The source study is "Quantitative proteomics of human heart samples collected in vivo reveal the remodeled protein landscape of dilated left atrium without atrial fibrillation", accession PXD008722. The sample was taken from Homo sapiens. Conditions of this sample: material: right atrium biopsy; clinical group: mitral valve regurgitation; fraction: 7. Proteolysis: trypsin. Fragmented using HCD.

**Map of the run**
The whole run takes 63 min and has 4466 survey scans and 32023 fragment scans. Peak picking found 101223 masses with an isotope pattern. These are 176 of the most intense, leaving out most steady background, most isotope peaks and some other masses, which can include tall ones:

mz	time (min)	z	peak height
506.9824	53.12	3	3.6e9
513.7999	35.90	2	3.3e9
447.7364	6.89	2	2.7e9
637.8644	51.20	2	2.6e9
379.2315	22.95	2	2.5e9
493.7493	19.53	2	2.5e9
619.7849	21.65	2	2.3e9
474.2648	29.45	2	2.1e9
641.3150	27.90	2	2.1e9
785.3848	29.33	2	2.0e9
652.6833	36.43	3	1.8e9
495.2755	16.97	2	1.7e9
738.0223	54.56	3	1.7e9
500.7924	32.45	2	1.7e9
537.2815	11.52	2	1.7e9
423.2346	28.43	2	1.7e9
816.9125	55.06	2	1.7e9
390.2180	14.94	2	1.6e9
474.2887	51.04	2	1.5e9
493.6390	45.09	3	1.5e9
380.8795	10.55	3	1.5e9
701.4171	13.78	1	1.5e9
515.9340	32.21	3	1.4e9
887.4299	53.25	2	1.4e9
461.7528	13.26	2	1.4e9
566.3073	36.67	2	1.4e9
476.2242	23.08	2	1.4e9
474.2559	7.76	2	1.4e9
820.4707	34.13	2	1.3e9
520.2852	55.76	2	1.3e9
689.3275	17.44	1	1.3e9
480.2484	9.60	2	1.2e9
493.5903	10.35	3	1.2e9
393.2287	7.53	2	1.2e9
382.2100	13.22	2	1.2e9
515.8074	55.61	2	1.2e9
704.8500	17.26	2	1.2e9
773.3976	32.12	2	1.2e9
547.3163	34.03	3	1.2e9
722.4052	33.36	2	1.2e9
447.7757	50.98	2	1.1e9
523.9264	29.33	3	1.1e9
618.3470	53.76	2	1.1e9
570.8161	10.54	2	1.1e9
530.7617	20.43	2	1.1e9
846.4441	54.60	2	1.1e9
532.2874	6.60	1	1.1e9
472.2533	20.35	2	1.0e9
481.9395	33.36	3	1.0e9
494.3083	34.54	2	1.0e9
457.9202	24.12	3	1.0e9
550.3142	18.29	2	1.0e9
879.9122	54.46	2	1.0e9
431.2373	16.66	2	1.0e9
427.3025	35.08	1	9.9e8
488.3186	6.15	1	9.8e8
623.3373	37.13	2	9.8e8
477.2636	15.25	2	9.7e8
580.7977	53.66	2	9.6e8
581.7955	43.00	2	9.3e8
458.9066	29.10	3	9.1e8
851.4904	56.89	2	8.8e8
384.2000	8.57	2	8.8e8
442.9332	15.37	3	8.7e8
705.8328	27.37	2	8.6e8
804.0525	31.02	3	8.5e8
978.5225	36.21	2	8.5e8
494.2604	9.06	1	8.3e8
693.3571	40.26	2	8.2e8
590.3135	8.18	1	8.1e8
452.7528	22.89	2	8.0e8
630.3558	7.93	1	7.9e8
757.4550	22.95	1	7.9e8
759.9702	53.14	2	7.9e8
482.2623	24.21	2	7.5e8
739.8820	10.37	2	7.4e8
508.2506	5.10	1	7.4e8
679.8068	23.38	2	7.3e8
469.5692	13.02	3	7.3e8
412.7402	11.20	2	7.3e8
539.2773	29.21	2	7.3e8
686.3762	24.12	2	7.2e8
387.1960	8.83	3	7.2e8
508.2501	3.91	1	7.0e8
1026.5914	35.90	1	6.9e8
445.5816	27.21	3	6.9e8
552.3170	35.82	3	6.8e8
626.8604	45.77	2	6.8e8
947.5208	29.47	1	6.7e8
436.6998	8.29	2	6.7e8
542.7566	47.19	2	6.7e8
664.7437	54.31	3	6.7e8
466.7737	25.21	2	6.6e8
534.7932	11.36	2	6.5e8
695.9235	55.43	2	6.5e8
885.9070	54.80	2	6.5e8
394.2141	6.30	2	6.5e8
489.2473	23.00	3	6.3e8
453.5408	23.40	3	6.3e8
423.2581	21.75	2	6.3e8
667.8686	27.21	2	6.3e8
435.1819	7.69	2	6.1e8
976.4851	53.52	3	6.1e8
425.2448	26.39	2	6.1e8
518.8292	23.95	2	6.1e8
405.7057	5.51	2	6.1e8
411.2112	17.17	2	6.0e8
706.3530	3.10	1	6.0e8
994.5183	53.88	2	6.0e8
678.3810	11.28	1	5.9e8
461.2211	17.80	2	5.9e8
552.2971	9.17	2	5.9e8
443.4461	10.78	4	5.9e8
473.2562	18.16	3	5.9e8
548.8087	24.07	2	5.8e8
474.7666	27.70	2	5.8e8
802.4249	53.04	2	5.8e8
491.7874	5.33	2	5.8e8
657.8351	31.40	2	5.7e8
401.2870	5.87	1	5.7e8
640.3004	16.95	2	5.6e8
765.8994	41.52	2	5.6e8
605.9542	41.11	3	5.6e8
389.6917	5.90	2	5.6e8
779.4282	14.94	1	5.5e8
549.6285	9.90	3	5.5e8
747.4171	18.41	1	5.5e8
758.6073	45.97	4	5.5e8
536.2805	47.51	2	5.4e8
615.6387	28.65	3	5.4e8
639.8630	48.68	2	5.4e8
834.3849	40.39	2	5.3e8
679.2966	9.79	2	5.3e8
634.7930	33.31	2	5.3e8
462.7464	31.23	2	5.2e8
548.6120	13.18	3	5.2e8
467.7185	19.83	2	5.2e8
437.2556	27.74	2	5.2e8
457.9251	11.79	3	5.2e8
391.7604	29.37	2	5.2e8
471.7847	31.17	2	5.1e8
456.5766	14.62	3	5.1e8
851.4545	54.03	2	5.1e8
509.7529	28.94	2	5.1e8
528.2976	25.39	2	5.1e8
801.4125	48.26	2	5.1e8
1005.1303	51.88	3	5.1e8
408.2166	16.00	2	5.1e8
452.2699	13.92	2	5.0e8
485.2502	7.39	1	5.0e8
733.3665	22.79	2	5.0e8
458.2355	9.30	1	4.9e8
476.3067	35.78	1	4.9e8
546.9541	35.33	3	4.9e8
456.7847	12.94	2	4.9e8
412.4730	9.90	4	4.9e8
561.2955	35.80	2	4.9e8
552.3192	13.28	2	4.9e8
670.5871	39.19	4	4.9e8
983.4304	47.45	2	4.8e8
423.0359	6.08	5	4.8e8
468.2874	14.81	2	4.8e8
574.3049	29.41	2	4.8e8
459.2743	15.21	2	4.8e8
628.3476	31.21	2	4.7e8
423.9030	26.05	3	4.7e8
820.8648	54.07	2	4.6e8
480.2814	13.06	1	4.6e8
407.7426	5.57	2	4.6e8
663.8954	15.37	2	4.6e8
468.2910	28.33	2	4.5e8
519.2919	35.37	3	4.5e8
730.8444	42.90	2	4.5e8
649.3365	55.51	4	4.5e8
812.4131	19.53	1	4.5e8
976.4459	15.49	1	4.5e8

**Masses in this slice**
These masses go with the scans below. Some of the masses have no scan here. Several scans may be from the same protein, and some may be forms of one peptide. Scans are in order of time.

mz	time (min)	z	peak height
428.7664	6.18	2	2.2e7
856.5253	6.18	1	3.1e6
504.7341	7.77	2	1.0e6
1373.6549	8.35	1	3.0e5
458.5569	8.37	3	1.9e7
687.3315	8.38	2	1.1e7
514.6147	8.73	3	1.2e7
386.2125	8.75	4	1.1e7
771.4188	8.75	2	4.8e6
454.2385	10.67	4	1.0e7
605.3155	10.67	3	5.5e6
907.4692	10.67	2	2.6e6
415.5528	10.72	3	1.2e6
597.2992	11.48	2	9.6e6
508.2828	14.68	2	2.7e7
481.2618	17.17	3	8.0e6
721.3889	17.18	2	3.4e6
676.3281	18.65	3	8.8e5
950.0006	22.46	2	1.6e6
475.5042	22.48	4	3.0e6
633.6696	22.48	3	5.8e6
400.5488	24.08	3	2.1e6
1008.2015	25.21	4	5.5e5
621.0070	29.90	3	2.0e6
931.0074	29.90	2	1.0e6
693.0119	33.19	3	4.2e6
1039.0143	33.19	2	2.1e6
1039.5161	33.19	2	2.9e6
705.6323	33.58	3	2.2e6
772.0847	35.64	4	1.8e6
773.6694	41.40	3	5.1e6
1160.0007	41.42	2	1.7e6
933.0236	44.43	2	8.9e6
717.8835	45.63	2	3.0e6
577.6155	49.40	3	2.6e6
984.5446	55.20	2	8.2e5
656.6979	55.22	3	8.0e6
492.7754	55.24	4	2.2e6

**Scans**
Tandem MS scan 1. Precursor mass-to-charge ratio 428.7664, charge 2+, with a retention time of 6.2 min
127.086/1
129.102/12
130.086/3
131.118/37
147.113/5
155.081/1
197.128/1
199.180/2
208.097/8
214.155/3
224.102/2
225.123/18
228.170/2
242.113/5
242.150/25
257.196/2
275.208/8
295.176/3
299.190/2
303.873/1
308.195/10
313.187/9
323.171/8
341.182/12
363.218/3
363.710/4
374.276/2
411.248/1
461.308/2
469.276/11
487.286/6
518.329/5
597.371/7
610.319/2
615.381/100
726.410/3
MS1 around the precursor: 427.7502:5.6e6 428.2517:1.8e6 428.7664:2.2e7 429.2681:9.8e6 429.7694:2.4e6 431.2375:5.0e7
Peptide: LQPGSVKK
Confidence: 0.99
Peak identities: 127.086 [int(PG-CO)]; 129.102 [y1-H2O]; 130.086 [y1-NH3]; 147.113 [y1]; 155.081 [int(PG)]; 214.155 [a2]; 224.102 [int(PGS-H2O)]; 225.123 [b2-NH3]; 228.170 [int(VK)]; 242.113 [int(PGS)]; 242.150 [b2]; 257.196 [y2-H2O]; 275.208 [y2]; 299.190 [y6-H2O++]; 308.195 [y6++]; 341.182 [int(PGSV)]; 363.218 [y7-H2O++]; 363.710 [y7-NH3++]; 374.276 [y3]; 461.308 [y4]; 469.276 [int(PGSVK)]; 518.329 [y5]; 597.371 [y6-H2O]; 615.381 [y6]; 726.410 [y7-NH3]

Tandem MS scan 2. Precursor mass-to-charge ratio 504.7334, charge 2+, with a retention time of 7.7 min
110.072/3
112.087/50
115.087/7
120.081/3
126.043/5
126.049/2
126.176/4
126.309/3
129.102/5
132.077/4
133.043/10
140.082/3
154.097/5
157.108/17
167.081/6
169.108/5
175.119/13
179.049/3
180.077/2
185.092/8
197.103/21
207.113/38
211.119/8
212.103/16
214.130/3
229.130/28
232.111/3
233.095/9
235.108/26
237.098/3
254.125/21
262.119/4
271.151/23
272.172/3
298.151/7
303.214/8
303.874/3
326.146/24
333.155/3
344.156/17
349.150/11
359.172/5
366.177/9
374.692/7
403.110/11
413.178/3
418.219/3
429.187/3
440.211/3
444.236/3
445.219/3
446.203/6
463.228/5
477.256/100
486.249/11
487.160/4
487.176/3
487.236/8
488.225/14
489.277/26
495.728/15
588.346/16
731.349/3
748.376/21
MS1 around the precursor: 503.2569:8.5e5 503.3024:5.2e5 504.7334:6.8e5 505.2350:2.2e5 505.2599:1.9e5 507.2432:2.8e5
Peptide: EMC[+57.0215]VGEKR
Confidence: 0.99
Peak identities: 112.087 [imm(R-NH3)]; 133.043 [imm(C(cam))]; 157.108 [y1-H2O]; 175.119 [y1]; 233.095 [a2]; 303.214 [y2]; 366.177 [y6-NH3++]; 374.692 [y6++]; 403.110 [b3-H2O]; 440.211 [y7++]; 489.277 [y4]; 495.728 [precursor-H2O++]; 588.346 [y5]; 731.349 [y6-NH3]; 748.376 [y6]

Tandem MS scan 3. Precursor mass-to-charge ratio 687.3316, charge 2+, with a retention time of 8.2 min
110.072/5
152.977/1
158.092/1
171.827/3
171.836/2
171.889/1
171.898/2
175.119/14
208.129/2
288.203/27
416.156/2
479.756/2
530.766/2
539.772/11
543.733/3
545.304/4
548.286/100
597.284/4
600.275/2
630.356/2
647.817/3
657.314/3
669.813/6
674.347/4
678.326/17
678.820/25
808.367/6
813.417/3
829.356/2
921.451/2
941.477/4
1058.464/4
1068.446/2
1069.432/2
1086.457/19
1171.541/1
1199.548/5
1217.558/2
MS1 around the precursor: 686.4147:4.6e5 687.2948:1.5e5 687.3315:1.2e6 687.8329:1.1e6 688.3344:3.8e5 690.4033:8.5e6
Peptide: YDHQREQELR
Confidence: 0.99
Peak identities: 110.072 [imm(H)]; 158.092 [y1-NH3]; 175.119 [y1]; 288.203 [y2]; 416.156 [b3]; 479.756 [y7++]; 539.772 [y8-NH3++]; 543.733 [b8++]; 545.304 [y4]; 548.286 [y8++]; 597.284 [y9-NH3++]; 600.275 [b9++]; 657.314 [y5-NH3]; 674.347 [y5]; 678.326 [precursor-H2O++]; 678.820 [precursor-NH3++]; 813.417 [y6-NH3]; 829.356 [b6]; 941.477 [y7-NH3]; 1058.464 [a8]; 1068.446 [b8-H2O]; 1069.432 [b8-NH3]; 1086.457 [b8]; 1171.541 [a9]; 1199.548 [b9]

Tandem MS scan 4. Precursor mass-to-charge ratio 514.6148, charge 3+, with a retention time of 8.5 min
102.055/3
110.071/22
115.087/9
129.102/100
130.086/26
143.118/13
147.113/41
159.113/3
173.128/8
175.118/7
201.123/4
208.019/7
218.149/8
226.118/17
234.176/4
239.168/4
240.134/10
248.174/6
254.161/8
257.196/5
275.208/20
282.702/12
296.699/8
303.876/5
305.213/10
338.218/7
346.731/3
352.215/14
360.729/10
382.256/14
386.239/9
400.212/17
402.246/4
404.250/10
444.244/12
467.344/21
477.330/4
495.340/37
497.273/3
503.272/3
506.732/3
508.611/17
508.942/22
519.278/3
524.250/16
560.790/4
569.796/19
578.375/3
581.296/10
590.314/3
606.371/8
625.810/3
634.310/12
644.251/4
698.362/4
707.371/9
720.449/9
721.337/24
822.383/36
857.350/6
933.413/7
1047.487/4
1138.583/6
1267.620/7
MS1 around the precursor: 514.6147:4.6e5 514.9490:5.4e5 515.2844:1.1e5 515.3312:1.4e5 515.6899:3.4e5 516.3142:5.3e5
Peptide: RPKLPQTSDDEKK
Confidence: 0.99
Peak identities: 102.055 [imm(E)]; 129.102 [y1-H2O]; 130.086 [y1-NH3]; 147.113 [y1]; 226.118 [int(PQ)]; 239.168 [b4-H2O++]; 248.174 [b4++]; 254.161 [b2]; 257.196 [y2-H2O]; 275.208 [y2]; 296.699 [b5++]; 352.215 [b6-NH3++]; 360.729 [b6++]; 382.256 [b3]; 386.239 [y3-H2O]; 402.246 [b7-H2O++]; 404.250 [y3]; 467.344 [a4]; 477.330 [b4-H2O]; 495.340 [b4]; 503.272 [b9-H2O++]; 508.611 [precursor-H2O+++]; 508.942 [precursor-NH3+++]; 519.278 [y4]; 524.250 [y9++]; 560.790 [b10-H2O++]; 569.796 [b10++]; 644.251 [int(PQTSDD)]; 698.362 [b12++]; 720.449 [b6]; 721.337 [y6]; 822.383 [y7]; 933.413 [y8-NH3]; 1047.487 [y9]; 1138.583 [b10]; 1267.620 [b11]

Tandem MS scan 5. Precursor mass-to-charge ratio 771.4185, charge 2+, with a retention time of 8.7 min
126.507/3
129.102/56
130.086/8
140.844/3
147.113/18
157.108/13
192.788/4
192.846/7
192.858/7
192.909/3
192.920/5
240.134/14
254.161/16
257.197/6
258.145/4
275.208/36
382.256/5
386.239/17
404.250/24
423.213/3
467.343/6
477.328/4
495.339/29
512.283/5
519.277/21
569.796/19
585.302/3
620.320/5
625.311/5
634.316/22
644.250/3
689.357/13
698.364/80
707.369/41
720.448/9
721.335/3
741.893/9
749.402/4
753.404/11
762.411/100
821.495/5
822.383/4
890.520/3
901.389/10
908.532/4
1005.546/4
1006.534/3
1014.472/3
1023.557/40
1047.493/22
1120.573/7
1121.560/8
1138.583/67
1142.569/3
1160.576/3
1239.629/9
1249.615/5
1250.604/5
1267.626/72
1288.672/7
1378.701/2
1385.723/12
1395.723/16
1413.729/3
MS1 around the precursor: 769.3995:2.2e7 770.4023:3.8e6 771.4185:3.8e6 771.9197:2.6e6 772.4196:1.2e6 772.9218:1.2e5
The same neutral mass as scan 4, at another charge and at about the same time. Shared peaks include scan 4's b12++, y1, y2, y3, y4, y6, y7 and y9.
Peptide: RPKLPQTSDDEKK
Confidence: 0.99
Peak identities: 129.102 [y1-H2O]; 130.086 [y1-NH3]; 147.113 [y1]; 240.134 [int(EK-H2O)]; 254.161 [b2]; 257.197 [y2-H2O]; 258.145 [int(EK)]; 275.208 [y2]; 382.256 [b3]; 386.239 [y3-H2O]; 404.250 [y3]; 467.343 [a4]; 477.328 [b4-H2O]; 495.339 [b4]; 512.283 [b9++]; 519.277 [y4]; 569.796 [b10++]; 625.311 [b11-H2O++]; 644.250 [int(PQTSDD)]; 689.357 [b12-H2O++]; 698.364 [b12++]; 720.448 [b6]; 721.335 [y6]; 762.411 [precursor-H2O++]; 821.495 [b7]; 822.383 [y7]; 890.520 [b8-H2O]; 908.532 [b8]; 1005.546 [b9-H2O]; 1006.534 [b9-NH3]; 1023.557 [b9]; 1047.493 [y9]; 1120.573 [b10-H2O]; 1121.560 [b10-NH3]; 1138.583 [b10]; 1142.569 [y10-H2O]; 1160.576 [y10]; 1239.629 [a11]; 1249.615 [b11-H2O]; 1250.604 [b11-NH3]; 1267.626 [b11]; 1288.672 [y11]; 1378.701 [b12-NH3]; 1385.723 [y12]; 1395.723 [b12]

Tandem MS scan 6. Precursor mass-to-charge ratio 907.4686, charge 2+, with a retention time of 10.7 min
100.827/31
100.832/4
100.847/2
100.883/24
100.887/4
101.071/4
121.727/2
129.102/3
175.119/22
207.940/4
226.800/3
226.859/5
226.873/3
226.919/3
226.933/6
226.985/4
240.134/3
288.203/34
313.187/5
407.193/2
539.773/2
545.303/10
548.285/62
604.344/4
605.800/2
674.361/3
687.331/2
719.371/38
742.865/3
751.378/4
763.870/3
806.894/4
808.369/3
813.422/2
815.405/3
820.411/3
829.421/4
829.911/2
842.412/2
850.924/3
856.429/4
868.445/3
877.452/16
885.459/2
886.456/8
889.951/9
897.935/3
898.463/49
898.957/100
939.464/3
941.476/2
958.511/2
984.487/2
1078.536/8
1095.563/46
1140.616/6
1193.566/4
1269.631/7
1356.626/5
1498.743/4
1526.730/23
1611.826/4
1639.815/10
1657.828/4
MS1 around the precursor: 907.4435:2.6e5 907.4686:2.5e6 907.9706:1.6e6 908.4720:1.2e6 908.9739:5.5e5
Against scan 3, the neutral mass is about 440.27 Da heavier. The peaks in common include that scan's y1, y2, y4 and y8++. Shifted by that mass, divided by the ion's charge: that scan's b3 to 856.429 (b7 here), b6 to 1269.631 (b10 here), b8 to 1526.730 (b12 here), b8++ to 763.870 (b12++ here), b9 to 1639.815 (b13 here).
Peptide: LAQKYDHQREQELR
Confidence: 0.99
Peak identities: 101.071 [imm(Q)]; 175.119 [y1]; 288.203 [y2]; 313.187 [b3]; 407.193 [int(KYD)]; 539.773 [y8-NH3++]; 545.303 [y4]; 548.285 [y8++]; 604.344 [b5]; 605.800 [y9++]; 687.331 [y10++]; 719.371 [b6]; 742.865 [y11-NH3++]; 751.378 [y11++]; 763.870 [b12++]; 806.894 [y12-NH3++]; 813.422 [y6-NH3]; 815.405 [y12++]; 820.411 [b13++]; 842.412 [y13-NH3++]; 850.924 [y13++]; 856.429 [b7]; 898.463 [precursor-H2O++]; 898.957 [precursor-NH3++]; 941.476 [y7-NH3]; 958.511 [y7]; 984.487 [b8]; 1078.536 [y8-NH3]; 1095.563 [y8]; 1193.566 [y9-NH3]; 1269.631 [b10]; 1356.626 [y10-NH3]; 1498.743 [a12]; 1526.730 [b12]; 1611.826 [a13]; 1639.815 [b13]

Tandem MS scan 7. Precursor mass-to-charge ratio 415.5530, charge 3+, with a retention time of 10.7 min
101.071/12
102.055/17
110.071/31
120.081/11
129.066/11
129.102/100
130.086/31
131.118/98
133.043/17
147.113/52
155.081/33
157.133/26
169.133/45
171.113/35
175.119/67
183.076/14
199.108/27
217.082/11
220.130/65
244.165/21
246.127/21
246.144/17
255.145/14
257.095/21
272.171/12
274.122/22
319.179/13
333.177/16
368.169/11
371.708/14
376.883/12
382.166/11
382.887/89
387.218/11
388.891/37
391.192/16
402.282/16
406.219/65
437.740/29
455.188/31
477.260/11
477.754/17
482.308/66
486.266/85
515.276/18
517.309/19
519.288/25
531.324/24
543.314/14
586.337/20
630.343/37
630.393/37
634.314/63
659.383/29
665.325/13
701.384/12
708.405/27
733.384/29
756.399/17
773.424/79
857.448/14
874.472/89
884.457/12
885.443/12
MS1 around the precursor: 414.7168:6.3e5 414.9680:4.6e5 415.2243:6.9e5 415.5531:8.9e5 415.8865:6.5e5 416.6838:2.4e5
Peptide: LC[+57.0215]PTNQEVKR
Confidence: 0.99
Peak identities: 101.071 [imm(Q)]; 102.055 [imm(E)]; 133.043 [imm(C(cam))]; 175.119 [y1]; 246.127 [a2]; 274.122 [b2]; 387.218 [y6++]; 402.282 [y3]; 437.740 [y7++]; 477.260 [y8-H2O++]; 477.754 [y8-NH3++]; 486.266 [y8++]; 531.324 [y4]; 659.383 [y5]; 756.399 [y6-NH3]; 773.424 [y6]; 857.448 [y7-NH3]; 874.472 [y7]

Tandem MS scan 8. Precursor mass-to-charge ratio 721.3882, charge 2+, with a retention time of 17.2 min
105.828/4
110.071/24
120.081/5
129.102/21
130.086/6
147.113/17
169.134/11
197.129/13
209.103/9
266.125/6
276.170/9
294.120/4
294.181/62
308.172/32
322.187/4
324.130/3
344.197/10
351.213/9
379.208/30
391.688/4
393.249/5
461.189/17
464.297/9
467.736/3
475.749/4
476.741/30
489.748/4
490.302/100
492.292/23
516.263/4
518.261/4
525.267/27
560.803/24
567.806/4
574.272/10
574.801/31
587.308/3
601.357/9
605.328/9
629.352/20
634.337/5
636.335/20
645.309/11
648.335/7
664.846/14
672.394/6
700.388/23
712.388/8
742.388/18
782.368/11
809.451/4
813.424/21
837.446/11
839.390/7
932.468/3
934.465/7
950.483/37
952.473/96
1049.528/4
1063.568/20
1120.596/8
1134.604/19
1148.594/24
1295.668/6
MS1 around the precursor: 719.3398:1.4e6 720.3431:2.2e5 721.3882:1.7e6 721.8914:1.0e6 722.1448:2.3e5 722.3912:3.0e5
Peptide: IGHALHAHDPVFK
Confidence: 0.99
Peak identities: 110.071 [imm(H)]; 120.081 [imm(F)]; 129.102 [y1-H2O]; 130.086 [y1-NH3]; 147.113 [y1]; 169.134 [int(PV-CO)]; 197.129 [int(PV)]; 209.103 [int(HA)]; 266.125 [int(GHA)]; 276.170 [y2-H2O]; 294.181 [y2]; 308.172 [b3]; 322.187 [int(HAL)]; 324.130 [int(AHD)]; 344.197 [int(PVF)]; 351.213 [a4]; 379.208 [b4]; 393.249 [y3]; 461.189 [int(HAHD)]; 464.297 [a5]; 467.736 [b9-H2O++]; 475.749 [y8++]; 476.741 [b9++]; 490.302 [y4]; 492.292 [b5]; 516.263 [b10-H2O++]; 525.267 [b10++]; 567.806 [y10++]; 574.801 [b11++]; 601.357 [a6]; 605.328 [y5]; 629.352 [b6]; 636.335 [y11++]; 648.335 [b12++]; 664.846 [y12++]; 672.394 [a7]; 700.388 [b7]; 712.388 [precursor-H2O++]; 742.388 [y6]; 809.451 [a8]; 813.424 [y7]; 837.446 [b8]; 932.468 [y8-H2O]; 934.465 [b9-H2O]; 950.483 [y8]; 952.473 [b9]; 1049.528 [b10]; 1063.568 [y9]; 1120.596 [a11]; 1134.604 [y10]; 1148.594 [b11]; 1295.668 [b12]

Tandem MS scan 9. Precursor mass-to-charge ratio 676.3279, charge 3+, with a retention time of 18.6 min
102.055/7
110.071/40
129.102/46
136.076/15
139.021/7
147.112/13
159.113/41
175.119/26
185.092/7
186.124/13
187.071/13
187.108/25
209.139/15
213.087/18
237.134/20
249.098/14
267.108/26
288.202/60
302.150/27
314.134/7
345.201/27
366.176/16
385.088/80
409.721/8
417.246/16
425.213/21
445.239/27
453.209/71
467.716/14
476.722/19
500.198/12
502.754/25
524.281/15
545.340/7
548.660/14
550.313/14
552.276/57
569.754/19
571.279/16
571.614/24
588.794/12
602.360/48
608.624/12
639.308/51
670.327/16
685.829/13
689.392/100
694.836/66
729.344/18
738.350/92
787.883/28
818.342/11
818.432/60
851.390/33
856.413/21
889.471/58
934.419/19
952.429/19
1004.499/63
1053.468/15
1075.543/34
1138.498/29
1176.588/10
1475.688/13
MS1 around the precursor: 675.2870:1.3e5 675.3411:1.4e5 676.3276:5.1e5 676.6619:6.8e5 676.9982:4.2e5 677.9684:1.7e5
Peptide: SVEHVSPDTADAESGKEIR
Confidence: 0.99
Peak identities: 102.055 [imm(E)]; 110.071 [imm(H)]; 159.113 [a2]; 175.119 [y1]; 185.092 [int(SP)]; 186.124 [int(GK)]; 187.071 [int(AD)]; 187.108 [b2]; 209.139 [int(HV-CO)]; 213.087 [int(PD)]; 237.134 [int(HV)]; 249.098 [int(EH-H2O)]; 267.108 [int(EH)]; 288.202 [y2]; 314.134 [int(PDT)]; 345.201 [y6++]; 366.176 [int(VEH)]; 409.721 [y7++]; 417.246 [y3]; 425.213 [a4]; 445.239 [y8++]; 453.209 [b4]; 467.716 [b9-H2O++]; 476.722 [b9++]; 500.198 [int(PDTAD)]; 502.754 [y9++]; 524.281 [a5]; 545.340 [y4]; 552.276 [b5]; 569.754 [b11++]; 571.279 [y16+++]; 571.614 [y16+++ iso1]; 588.794 [y11++]; 602.360 [y5]; 639.308 [b6]; 670.327 [precursor-H2O+++]; 685.829 [y13-H2O++]; 689.392 [y6]; 694.836 [y13++]; 729.344 [y14-H2O++]; 738.350 [y14++]; 787.883 [y15++]; 818.432 [y7]; 851.390 [b8]; 856.413 [y16++]; 889.471 [y8]; 934.419 [b9-H2O]; 952.429 [b9]; 1004.499 [y9]; 1075.543 [y10]; 1138.498 [b11]; 1176.588 [y11]; 1475.688 [y14]

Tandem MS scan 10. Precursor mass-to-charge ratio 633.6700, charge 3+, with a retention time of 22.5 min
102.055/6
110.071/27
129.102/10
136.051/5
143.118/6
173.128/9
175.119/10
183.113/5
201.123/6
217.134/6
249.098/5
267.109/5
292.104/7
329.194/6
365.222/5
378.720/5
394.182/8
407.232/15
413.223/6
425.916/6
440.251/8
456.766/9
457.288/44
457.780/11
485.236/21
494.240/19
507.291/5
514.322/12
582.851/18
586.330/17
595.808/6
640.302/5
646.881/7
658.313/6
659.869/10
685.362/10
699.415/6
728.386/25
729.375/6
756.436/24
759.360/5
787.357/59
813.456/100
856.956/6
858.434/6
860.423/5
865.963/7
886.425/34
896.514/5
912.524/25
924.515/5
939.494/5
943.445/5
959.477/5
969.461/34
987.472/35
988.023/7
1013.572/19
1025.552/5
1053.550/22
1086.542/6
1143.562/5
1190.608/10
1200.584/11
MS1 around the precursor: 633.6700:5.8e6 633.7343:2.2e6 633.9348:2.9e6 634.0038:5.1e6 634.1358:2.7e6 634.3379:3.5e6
Peptide: VRGEESEVTVGGLEPGRK
Confidence: 0.99
Peak identities: 102.055 [imm(E)]; 129.102 [y1-H2O]; 173.128 [int(VT-CO)]; 183.113 [int(VT-H2O)]; 201.123 [int(VT)]; 378.720 [y7++]; 394.182 [b7++]; 407.232 [y8++]; 456.766 [y9++]; 457.288 [y4]; 485.236 [b9-H2O++]; 494.240 [b9++]; 507.291 [y10++]; 586.330 [y5]; 640.302 [b6-H2O]; 658.313 [b6]; 699.415 [y6]; 756.436 [y7]; 759.360 [a7]; 787.357 [b7]; 813.456 [y8]; 858.434 [a8]; 886.425 [b8]; 912.524 [y9]; 959.477 [a9]; 969.461 [b9-H2O]; 987.472 [b9]; 1013.572 [y10]; 1086.542 [b10]; 1143.562 [b11]; 1200.584 [b12]

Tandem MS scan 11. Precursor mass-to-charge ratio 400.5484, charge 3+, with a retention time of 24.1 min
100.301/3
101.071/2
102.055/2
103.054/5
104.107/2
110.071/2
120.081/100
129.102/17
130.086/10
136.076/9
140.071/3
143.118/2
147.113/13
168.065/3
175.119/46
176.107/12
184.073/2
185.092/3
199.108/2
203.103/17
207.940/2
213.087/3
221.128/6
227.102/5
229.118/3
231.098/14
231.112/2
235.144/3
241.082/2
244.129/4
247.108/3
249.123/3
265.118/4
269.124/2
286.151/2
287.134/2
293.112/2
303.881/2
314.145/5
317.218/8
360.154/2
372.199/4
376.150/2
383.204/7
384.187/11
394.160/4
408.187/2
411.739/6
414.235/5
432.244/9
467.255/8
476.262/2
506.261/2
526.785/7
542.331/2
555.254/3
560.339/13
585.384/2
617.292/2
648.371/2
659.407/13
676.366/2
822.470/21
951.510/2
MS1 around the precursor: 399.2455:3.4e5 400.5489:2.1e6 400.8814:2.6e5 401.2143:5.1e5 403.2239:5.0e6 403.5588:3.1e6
Peptide: FTEYVKDGLK
Confidence: 0.99
Peak identities: 102.055 [imm(E)]; 120.081 [imm(F)]; 129.102 [y1-H2O]; 130.086 [y1-NH3]; 136.076 [imm(Y)]; 147.113 [y1]; 203.103 [int(TE-CO)]; 213.087 [int(TE-H2O)]; 221.128 [a2]; 231.098 [int(TE)]; 231.112 [b2-H2O]; 244.129 [int(KD)]; 249.123 [b2]; 265.118 [int(EY-CO)]; 293.112 [int(EY)]; 317.218 [y3]; 360.154 [b3-H2O]; 376.150 [int(TEY-H2O)]; 394.160 [int(TEY)]; 411.739 [y7++]; 414.235 [y4-H2O]; 432.244 [y4]; 467.255 [y8-H2O++]; 476.262 [y8++]; 506.261 [int(YVKD)]; 526.785 [y9++]; 542.331 [y5-H2O]; 560.339 [y5]; 659.407 [y6]; 822.470 [y7]; 951.510 [y8]

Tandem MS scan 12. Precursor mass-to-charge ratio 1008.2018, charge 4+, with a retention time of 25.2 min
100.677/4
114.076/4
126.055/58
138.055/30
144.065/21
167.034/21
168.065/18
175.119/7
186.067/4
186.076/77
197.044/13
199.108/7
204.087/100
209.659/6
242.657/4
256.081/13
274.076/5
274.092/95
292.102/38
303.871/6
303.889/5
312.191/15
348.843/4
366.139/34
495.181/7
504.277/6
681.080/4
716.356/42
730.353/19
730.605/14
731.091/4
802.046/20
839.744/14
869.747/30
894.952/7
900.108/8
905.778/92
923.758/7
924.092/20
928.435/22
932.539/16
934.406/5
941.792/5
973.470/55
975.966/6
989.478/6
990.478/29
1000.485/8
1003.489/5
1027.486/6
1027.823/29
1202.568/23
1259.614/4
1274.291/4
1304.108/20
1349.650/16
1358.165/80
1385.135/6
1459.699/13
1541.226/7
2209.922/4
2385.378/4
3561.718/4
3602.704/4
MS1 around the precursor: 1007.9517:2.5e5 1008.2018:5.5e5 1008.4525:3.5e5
Peptide: not identified

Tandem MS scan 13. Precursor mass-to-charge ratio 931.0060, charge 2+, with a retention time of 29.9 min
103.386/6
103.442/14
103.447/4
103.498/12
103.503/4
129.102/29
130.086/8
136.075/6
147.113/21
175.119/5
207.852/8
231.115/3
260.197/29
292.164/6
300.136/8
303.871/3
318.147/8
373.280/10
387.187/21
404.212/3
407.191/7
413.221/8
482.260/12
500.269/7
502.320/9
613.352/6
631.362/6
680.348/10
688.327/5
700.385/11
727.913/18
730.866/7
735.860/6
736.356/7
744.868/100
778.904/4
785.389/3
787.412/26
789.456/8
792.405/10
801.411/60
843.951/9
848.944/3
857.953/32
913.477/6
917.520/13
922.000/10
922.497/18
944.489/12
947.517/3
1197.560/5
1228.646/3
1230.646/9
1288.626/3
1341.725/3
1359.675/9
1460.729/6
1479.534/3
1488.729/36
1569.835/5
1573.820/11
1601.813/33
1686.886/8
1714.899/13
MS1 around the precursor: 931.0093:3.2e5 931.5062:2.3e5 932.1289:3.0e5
Peptide: YKDIIRQPSEEEIIK
Confidence: 0.99
Peak identities: 129.102 [y1-H2O]; 130.086 [y1-NH3]; 136.075 [imm(Y)]; 147.113 [y1]; 260.197 [y2]; 292.164 [b2]; 373.280 [y3]; 407.191 [b3]; 502.320 [y4]; 613.352 [y5-H2O]; 631.362 [y5]; 680.348 [b11++]; 727.913 [y12++]; 735.860 [b12-H2O++]; 736.356 [b12-NH3++]; 744.868 [b12++]; 789.456 [b6]; 792.405 [b13-H2O++]; 801.411 [b13++]; 848.944 [b14-H2O++]; 857.953 [b14++]; 917.520 [b7]; 922.000 [precursor-H2O++]; 922.497 [precursor-NH3++]; 944.489 [y8]; 1228.646 [y10]; 1230.646 [b10]; 1341.725 [y11]; 1359.675 [b11]; 1460.729 [a12]; 1488.729 [b12]; 1569.835 [y13]; 1573.820 [a13]; 1601.813 [b13]; 1714.899 [b14]

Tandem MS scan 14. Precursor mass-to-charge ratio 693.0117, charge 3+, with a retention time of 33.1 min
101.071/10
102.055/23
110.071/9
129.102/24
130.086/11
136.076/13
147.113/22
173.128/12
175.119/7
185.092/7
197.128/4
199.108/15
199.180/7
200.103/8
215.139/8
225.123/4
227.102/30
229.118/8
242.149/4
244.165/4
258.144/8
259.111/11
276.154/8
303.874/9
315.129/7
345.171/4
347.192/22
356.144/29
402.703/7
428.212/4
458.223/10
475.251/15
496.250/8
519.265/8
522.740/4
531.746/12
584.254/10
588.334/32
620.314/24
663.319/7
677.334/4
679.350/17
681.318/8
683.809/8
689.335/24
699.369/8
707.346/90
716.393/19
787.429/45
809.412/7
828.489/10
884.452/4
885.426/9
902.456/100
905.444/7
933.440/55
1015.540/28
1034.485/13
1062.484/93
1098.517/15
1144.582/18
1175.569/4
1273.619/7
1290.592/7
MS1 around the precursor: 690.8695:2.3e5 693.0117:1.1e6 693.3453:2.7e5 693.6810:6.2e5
Peptide: ARQYTSPEEIDAQLQAEK
Confidence: 0.99
Peak identities: 101.071 [imm(Q)]; 102.055 [imm(E)]; 129.102 [y1-H2O]; 130.086 [y1-NH3]; 136.076 [imm(Y)]; 147.113 [y1]; 185.092 [int(SP)]; 199.108 [int(PE-CO)]; 200.103 [int(AQ)]; 227.102 [int(PE)]; 229.118 [int(ID)]; 242.149 [int(QL)]; 258.144 [y2-H2O]; 276.154 [y2]; 315.129 [int(DAQ)]; 345.171 [b6-H2O++]; 347.192 [y3]; 356.144 [int(PEE)]; 402.703 [b7++]; 428.212 [int(IDAQ)]; 458.223 [y4-NH3]; 475.251 [y4]; 519.265 [b4]; 522.740 [b9-H2O++]; 531.746 [b9++]; 584.254 [int(PEEID)]; 588.334 [y5]; 620.314 [b5]; 677.334 [y12-NH3++]; 679.350 [a6]; 681.318 [b12++]; 689.335 [b6-H2O]; 699.369 [y6-NH3]; 707.346 [b6]; 716.393 [y6]; 787.429 [y7]; 884.452 [y8-H2O]; 885.426 [y8-NH3]; 902.456 [y8]; 905.444 [a8]; 933.440 [b8]; 1015.540 [y9]; 1034.485 [a9]; 1062.484 [b9]; 1144.582 [y10]; 1175.569 [b10]; 1273.619 [y11]; 1290.592 [b11]

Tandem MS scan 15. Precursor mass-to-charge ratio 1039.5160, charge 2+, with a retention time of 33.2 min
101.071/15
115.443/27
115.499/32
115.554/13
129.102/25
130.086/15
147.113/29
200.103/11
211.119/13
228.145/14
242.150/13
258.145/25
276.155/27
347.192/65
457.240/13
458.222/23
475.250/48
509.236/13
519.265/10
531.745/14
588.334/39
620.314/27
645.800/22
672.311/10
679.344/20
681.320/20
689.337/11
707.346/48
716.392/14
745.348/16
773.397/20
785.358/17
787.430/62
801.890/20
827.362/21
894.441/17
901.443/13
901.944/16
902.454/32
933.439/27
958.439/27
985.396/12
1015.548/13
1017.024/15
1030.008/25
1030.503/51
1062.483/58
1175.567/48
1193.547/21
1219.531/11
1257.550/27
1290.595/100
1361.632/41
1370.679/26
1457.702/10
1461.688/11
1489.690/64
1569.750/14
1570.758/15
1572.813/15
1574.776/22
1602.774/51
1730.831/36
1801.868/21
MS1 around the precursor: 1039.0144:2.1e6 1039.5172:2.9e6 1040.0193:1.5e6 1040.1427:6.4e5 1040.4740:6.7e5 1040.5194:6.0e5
Peptide: ARQYTSPEEIDAQLQAEK isolated at M+1
Confidence: 0.99
Peak identities: 101.071 [imm(Q)]; 129.102 [y1-H2O]; 130.086 [y1-NH3]; 147.113 [y1]; 200.103 [int(AQ)]; 211.119 [b2-NH3]; 228.145 [b2]; 242.150 [int(QL)]; 258.145 [y2-H2O]; 276.155 [y2]; 347.192 [y3]; 457.240 [y4-H2O]; 458.222 [y4-NH3]; 475.250 [y4]; 519.265 [b4]; 531.745 [b9++]; 588.334 [y5]; 620.314 [b5]; 645.800 [b11++]; 672.311 [b12-H2O++]; 681.320 [b12++]; 689.337 [b6-H2O]; 707.346 [b6]; 716.392 [y6]; 745.348 [b13++]; 787.430 [y7]; 801.890 [b14++]; 901.443 [b16++]; 901.944 [b16++ iso1]; 902.454 [y8]; 933.439 [b8]; 1015.548 [y9]; 1030.008 [precursor-H2O++]; 1030.503 [precursor-NH3++]; 1062.483 [b9]; 1175.567 [b10]; 1290.595 [b11]; 1361.632 [b12]; 1370.679 [y12]; 1457.702 [y13]; 1461.688 [a13]; 1489.690 [b13]; 1574.776 [a14]; 1602.774 [b14]; 1730.831 [b15]; 1801.868 [b16]

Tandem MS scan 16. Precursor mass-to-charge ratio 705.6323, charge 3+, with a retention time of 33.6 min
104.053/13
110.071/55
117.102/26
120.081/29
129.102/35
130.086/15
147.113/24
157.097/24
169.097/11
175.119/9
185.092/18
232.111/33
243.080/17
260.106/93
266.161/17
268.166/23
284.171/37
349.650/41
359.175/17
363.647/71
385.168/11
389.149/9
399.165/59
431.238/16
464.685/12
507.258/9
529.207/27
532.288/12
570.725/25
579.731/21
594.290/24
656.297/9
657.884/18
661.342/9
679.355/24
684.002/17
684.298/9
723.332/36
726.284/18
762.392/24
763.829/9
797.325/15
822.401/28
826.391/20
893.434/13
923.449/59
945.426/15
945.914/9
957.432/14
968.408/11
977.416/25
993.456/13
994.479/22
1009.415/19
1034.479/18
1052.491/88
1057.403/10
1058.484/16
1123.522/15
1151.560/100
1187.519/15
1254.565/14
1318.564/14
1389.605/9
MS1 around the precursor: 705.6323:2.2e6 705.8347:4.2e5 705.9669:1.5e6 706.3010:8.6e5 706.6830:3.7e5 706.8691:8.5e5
Peptide: PSQM[+15.9949]EHAMETMM[+15.9949]FTFHK
Confidence: 0.95
Peak identities: 104.053 [imm(M)]; 110.071 [imm(H)]; 120.081 [imm(F)]; 129.102 [y1-H2O]; 130.086 [y1-NH3]; 147.113 [y1]; 157.097 [a2]; 185.092 [b2]; 266.161 [y2-H2O]; 284.171 [y2]; 363.647 [b6++]; 399.165 [b7++]; 431.238 [y3]; 464.685 [b8++]; 529.207 [b9++]; 532.288 [y4]; 570.725 [b10-H2O++]; 579.731 [b10++]; 661.342 [y5-H2O]; 679.355 [y5]; 684.298 [precursor-CH4SO+++]; 726.284 [b6]; 762.392 [y6-CH4SO]; 763.829 [y12++]; 797.325 [b7]; 826.391 [y6]; 893.434 [y7-CH4SO]; 957.432 [y7]; 977.416 [y16-CH4SO++]; 994.479 [y8-CH4SO]; 1009.415 [y16++]; 1057.403 [b9]; 1058.484 [y8]; 1123.522 [y9-CH4SO]; 1187.519 [y9]; 1254.565 [y10-CH4SO]; 1318.564 [y10]; 1389.605 [y11]

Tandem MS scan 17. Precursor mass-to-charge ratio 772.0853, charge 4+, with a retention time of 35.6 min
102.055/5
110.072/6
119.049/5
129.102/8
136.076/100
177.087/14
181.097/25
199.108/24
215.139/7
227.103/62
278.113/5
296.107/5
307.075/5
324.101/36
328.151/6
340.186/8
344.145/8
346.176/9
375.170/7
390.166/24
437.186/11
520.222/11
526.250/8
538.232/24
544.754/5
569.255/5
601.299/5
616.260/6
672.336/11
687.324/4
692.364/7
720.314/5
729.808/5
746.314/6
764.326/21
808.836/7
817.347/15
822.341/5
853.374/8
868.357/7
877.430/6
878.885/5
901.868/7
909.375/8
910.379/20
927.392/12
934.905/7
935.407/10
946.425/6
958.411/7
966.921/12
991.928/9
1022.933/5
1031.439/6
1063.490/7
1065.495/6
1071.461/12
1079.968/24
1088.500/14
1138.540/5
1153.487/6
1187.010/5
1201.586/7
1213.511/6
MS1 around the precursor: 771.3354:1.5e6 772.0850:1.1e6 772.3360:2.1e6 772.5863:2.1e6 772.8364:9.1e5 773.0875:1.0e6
Peptide: YC[+57.0215]LTPEYPELGEPAHN[+0.9840]HHAHNYYNSA
Confidence: 0.80
Also possible: other, 0.20
Peak identities: 102.055 [imm(E)]; 110.072 [imm(H)]; 136.076 [imm(Y)]; 177.087 [y2]; 181.097 [int(TP-H2O)]; 199.108 [int(TP)]; 215.139 [int(LT)]; 227.103 [int(PE)]; 278.113 [int(NY)]; 296.107 [a2]; 324.101 [b2]; 328.151 [int(TPE)]; 340.186 [int(PEL)]; 375.170 [int(C[+57.0215]LT)]; 390.166 [int(PEY)]; 437.186 [b3]; 520.222 [b4-H2O]; 526.250 [int(PELGE)]; 538.232 [b4]; 616.260 [int(PEYPE)]; 720.314 [y19+++]; 746.314 [b6-H2O]; 764.326 [b6]; 808.836 [y14-NH3++]; 817.347 [y14++]; 868.357 [y7]; 901.868 [y16-NH3++]; 909.375 [b7-H2O]; 910.379 [y16++]; 927.392 [b7]; 958.411 [y17-NH3++]; 966.921 [y17++]; 1022.933 [y18-NH3++]; 1031.439 [y18++]; 1071.461 [y19-NH3++]; 1079.968 [y19++]; 1153.487 [b9]; 1213.511 [y10]

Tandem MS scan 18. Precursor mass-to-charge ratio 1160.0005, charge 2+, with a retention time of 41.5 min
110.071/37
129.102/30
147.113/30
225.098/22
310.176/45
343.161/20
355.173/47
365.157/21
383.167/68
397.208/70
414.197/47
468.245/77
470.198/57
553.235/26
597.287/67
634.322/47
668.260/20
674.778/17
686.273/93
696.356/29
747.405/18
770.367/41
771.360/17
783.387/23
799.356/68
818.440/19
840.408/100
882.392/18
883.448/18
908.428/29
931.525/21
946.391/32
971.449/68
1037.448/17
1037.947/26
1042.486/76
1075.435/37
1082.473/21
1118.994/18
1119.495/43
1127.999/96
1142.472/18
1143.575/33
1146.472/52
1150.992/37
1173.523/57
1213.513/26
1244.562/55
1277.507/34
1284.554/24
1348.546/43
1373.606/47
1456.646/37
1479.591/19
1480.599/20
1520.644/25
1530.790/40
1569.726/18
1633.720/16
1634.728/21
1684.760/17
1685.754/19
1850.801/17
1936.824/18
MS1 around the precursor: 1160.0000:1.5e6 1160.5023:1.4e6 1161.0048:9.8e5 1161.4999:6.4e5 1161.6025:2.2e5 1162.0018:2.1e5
Peptide: ASSHSTDLM[+15.9949]EAMAMGSVEASYK
Confidence: 0.99
Peak identities: 110.071 [imm(H)]; 129.102 [y1-H2O]; 147.113 [y1]; 225.098 [int(SH)]; 310.176 [y2]; 355.173 [a4]; 365.157 [b4-H2O]; 383.167 [b4]; 397.208 [y3]; 468.245 [y4]; 470.198 [b5]; 553.235 [b6-H2O]; 597.287 [y5]; 668.260 [b7-H2O]; 674.778 [b13++]; 686.273 [b7]; 696.356 [y6]; 771.360 [a8]; 783.387 [y7]; 799.356 [b8]; 840.408 [y8]; 882.392 [b9-CH4SO]; 946.391 [b9]; 971.449 [y9]; 1037.448 [y19++]; 1037.947 [y19++ iso1]; 1042.486 [y10]; 1075.435 [b10]; 1082.473 [b11-CH4SO]; 1127.999 [precursor-CH4SO++]; 1146.472 [b11]; 1150.992 [precursor-H2O++]; 1173.523 [y11]; 1213.513 [b12-CH4SO]; 1244.562 [y12]; 1277.507 [b12]; 1284.554 [b13-CH4SO]; 1348.546 [b13]; 1373.606 [y13]; 1456.646 [y14-CH4SO]; 1479.591 [b14]; 1480.599 [b14 iso1]; 1520.644 [y14]; 1569.726 [y15-CH4SO]; 1633.720 [y15]; 1634.728 [y15 iso1]; 1684.760 [y16-CH4SO]; 1685.754 [y16-CH4SO iso1]; 1936.824 [y18]

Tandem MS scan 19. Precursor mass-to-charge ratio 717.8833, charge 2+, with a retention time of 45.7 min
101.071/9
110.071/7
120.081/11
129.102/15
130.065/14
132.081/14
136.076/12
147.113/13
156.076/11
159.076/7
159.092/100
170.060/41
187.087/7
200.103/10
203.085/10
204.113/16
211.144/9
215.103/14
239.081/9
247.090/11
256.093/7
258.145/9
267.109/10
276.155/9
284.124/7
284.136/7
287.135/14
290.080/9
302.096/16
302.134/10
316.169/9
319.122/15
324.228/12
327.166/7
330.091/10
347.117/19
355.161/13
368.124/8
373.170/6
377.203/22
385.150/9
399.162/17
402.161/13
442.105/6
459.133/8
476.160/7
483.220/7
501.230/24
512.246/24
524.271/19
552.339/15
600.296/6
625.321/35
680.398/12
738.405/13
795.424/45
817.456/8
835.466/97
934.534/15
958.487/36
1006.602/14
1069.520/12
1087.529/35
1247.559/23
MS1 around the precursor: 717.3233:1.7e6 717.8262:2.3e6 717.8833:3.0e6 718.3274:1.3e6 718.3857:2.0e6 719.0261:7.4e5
Peptide: VDSAQVPLILDQH
Confidence: 0.99
Peak identities: 101.071 [imm(Q)]; 110.071 [imm(H)]; 156.076 [y1]; 215.103 [b2]; 267.109 [y2-NH3]; 284.124 [b3-H2O]; 284.136 [y2]; 287.135 [int(SAQ)]; 302.134 [b3]; 324.228 [int(PLI)]; 355.161 [b4-H2O]; 373.170 [b4]; 399.162 [y3]; 402.161 [int(DSAQ)]; 483.220 [b5-H2O]; 501.230 [b5]; 512.246 [y4]; 552.339 [int(PLILD)]; 600.296 [b6]; 680.398 [int(PLILDQ)]; 817.456 [y7-H2O]; 835.466 [y7]; 934.534 [y8]

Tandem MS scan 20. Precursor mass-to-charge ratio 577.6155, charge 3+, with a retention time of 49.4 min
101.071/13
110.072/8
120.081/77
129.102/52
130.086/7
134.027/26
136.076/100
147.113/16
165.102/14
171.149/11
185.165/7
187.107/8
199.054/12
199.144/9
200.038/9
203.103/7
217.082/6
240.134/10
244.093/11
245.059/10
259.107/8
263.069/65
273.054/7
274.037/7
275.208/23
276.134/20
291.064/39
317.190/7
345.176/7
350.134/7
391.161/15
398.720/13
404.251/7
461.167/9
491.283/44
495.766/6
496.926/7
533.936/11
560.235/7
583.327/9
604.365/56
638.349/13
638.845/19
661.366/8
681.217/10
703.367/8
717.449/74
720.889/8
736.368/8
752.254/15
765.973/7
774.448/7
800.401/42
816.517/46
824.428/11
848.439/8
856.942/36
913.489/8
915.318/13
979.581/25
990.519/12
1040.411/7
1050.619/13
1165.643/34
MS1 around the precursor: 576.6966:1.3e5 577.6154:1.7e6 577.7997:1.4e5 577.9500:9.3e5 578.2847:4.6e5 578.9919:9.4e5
Peptide: no reliable match

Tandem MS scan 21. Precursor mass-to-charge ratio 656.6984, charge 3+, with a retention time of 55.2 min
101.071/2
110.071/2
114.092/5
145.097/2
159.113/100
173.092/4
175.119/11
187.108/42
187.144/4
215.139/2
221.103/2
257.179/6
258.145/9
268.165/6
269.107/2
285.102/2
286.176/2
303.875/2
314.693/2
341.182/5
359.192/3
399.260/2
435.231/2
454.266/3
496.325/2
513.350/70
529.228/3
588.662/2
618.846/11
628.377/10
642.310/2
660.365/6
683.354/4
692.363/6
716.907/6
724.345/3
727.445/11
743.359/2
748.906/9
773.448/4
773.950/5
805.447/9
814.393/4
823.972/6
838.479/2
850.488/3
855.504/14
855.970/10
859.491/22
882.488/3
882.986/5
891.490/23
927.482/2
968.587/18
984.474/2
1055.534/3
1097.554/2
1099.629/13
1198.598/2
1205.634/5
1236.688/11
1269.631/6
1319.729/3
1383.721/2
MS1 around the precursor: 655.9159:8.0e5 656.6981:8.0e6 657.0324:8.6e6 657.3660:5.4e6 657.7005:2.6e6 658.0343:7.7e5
Peptide: SVATLLM[+15.9949]HMLQVDPLKR
Confidence: 0.99
Peak identities: 101.071 [imm(Q)]; 110.071 [imm(H)]; 145.097 [int(AT-CO)]; 159.113 [a2]; 173.092 [int(AT)]; 175.119 [y1]; 187.108 [b2]; 187.144 [int(TL-CO)]; 215.139 [int(TL)]; 257.179 [y4++]; 258.145 [b3]; 268.165 [int(ATL-H2O)]; 269.107 [int(HM)]; 285.102 [int(M[+15.9949]H)]; 286.176 [int(ATL)]; 314.693 [y5++]; 341.182 [b4-H2O]; 359.192 [b4]; 399.260 [int(ATLL)]; 435.231 [b8++]; 454.266 [b5-H2O]; 496.325 [y4-NH3]; 513.350 [y4]; 529.228 [int(LM[+15.9949]HM)]; 618.846 [y10++]; 628.377 [y5]; 660.365 [y11-CH4SO++]; 683.354 [y11-H2O++]; 692.363 [y11++]; 716.907 [y12-CH4SO++]; 727.445 [y6]; 748.906 [y12++]; 773.448 [y13-CH4SO++]; 773.950 [y13-CH4SO++ iso1]; 805.447 [y13++]; 823.972 [y14-CH4SO++]; 838.479 [y7-NH3]; 855.504 [y7]; 855.970 [y14++]; 859.491 [y15-CH4SO++]; 882.488 [y15-H2O++]; 882.986 [y15-NH3++]; 891.490 [y15++]; 968.587 [y8]; 1099.629 [y9]; 1236.688 [y10]; 1319.729 [y11-CH4SO]; 1383.721 [y11]

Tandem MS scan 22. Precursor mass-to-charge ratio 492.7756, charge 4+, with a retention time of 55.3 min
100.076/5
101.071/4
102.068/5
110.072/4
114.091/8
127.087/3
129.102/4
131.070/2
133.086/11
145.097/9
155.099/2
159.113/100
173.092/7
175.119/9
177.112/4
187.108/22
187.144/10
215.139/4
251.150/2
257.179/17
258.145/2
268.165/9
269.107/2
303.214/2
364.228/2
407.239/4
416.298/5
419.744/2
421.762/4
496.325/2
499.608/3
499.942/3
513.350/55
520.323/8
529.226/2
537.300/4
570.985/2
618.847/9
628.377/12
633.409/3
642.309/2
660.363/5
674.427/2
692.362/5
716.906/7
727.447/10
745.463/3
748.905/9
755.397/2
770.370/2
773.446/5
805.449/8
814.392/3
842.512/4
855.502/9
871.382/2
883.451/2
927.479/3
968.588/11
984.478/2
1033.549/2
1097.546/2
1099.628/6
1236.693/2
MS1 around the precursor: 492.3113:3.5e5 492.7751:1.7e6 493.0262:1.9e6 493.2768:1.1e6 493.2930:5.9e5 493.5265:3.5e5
The same neutral mass as scan 21, in a different charge state and at about the same time. Recurring here: that scan's y7, y8, y9, y10, y10++, y11++, y12++ and y13++.
Peptide: SVATLLM[+15.9949]HMLQVDPLKR
Confidence: 0.99
Peak identities: 101.071 [imm(Q)]; 110.072 [imm(H)]; 145.097 [int(AT-CO)]; 159.113 [a2]; 173.092 [int(AT)]; 175.119 [y1]; 187.108 [b2]; 187.144 [int(TL-CO)]; 215.139 [int(TL)]; 257.179 [y4++]; 258.145 [b3]; 269.107 [int(HM)]; 303.214 [y2]; 364.228 [y6++]; 416.298 [y3]; 419.744 [y7-NH3++]; 496.325 [y4-NH3]; 499.608 [y12+++]; 499.942 [y12+++ iso1]; 513.350 [y4]; 529.226 [int(LM[+15.9949]HM)]; 537.300 [y13+++]; 570.985 [y14+++]; 618.847 [y10++]; 628.377 [y5]; 660.363 [y11-CH4SO++]; 692.362 [y11++]; 716.906 [y12-CH4SO++]; 727.447 [y6]; 748.905 [y12++]; 773.446 [y13-CH4SO++]; 805.449 [y13++]; 855.502 [y7]; 968.588 [y8]; 1099.628 [y9]; 1236.693 [y10]

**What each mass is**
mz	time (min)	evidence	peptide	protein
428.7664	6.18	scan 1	LQPGSVKK	CNN1 (or a close relative)
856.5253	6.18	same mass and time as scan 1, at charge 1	LQPGSVKK	CNN1 (or a close relative)
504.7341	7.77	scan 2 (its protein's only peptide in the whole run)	EMC[+57.0215]VGEKR	FKBP9 (or a close relative) (rests on one peptide)
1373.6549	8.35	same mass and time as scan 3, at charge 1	YDHQREQELR	CNN1
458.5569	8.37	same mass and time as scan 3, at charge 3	YDHQREQELR	CNN1
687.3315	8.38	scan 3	YDHQREQELR	CNN1
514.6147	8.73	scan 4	RPKLPQTSDDEKK	SLIRP
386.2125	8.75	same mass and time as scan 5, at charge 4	RPKLPQTSDDEKK	SLIRP
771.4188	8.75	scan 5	RPKLPQTSDDEKK	SLIRP
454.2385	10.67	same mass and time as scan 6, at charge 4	LAQKYDHQREQELR	CNN1
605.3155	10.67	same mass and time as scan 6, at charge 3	LAQKYDHQREQELR	CNN1
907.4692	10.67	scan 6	LAQKYDHQREQELR	CNN1
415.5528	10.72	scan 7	LC[+57.0215]PTNQEVKR	TANC1
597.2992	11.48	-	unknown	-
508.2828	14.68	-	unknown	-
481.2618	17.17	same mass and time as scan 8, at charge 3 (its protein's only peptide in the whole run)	IGHALHAHDPVFK	PHYHD1 (rests on one peptide)
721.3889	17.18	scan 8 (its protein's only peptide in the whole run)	IGHALHAHDPVFK	PHYHD1 (rests on one peptide)
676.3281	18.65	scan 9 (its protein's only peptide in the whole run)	SVEHVSPDTADAESGKEIR	RB1CC1 (rests on one peptide)
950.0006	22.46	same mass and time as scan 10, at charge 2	VRGEESEVTVGGLEPGRK	TNXB
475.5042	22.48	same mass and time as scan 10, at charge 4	VRGEESEVTVGGLEPGRK	TNXB
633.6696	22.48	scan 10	VRGEESEVTVGGLEPGRK	TNXB
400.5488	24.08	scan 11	FTEYVKDGLK	TIMM21
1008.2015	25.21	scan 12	unknown	-
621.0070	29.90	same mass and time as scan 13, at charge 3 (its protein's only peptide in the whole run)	YKDIIRQPSEEEIIK	PEA15 (rests on one peptide)
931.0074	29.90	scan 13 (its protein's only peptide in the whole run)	YKDIIRQPSEEEIIK	PEA15 (rests on one peptide)
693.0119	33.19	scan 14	ARQYTSPEEIDAQLQAEK	PDAP1
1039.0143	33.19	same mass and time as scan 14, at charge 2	ARQYTSPEEIDAQLQAEK	PDAP1
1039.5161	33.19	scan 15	ARQYTSPEEIDAQLQAEK isolated at M+1	PDAP1
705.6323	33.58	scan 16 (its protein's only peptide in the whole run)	PSQM[+15.9949]EHAMETMM[+15.9949]FTFHK	S100A10 (rests on one peptide)
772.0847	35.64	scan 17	YC[+57.0215]LTPEYPELGEPAHN[+0.9840]HHAHNYYNSA (uncertain)	CNN1, if the peptide is right
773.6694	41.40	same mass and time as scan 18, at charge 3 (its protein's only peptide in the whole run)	ASSHSTDLM[+15.9949]EAMAMGSVEASYK	PKM (rests on one peptide)
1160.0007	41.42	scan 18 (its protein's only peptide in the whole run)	ASSHSTDLM[+15.9949]EAMAMGSVEASYK	PKM (rests on one peptide)
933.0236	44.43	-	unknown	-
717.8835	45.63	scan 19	VDSAQVPLILDQH	SGCA
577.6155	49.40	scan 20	unknown	-
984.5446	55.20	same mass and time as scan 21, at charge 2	SVATLLM[+15.9949]HMLQVDPLKR	PRKAA2
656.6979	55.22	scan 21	SVATLLM[+15.9949]HMLQVDPLKR	PRKAA2
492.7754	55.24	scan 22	SVATLLM[+15.9949]HMLQVDPLKR	PRKAA2

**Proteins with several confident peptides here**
- Scans 1, 3 and 6: 3 peptides of Calponin-1 (CNN1, P51911). These scans cover residues 22-35 and 67-74 of its 297 residues. 1 of the peptides could also come from a close relative. Scan 17 may belong here too.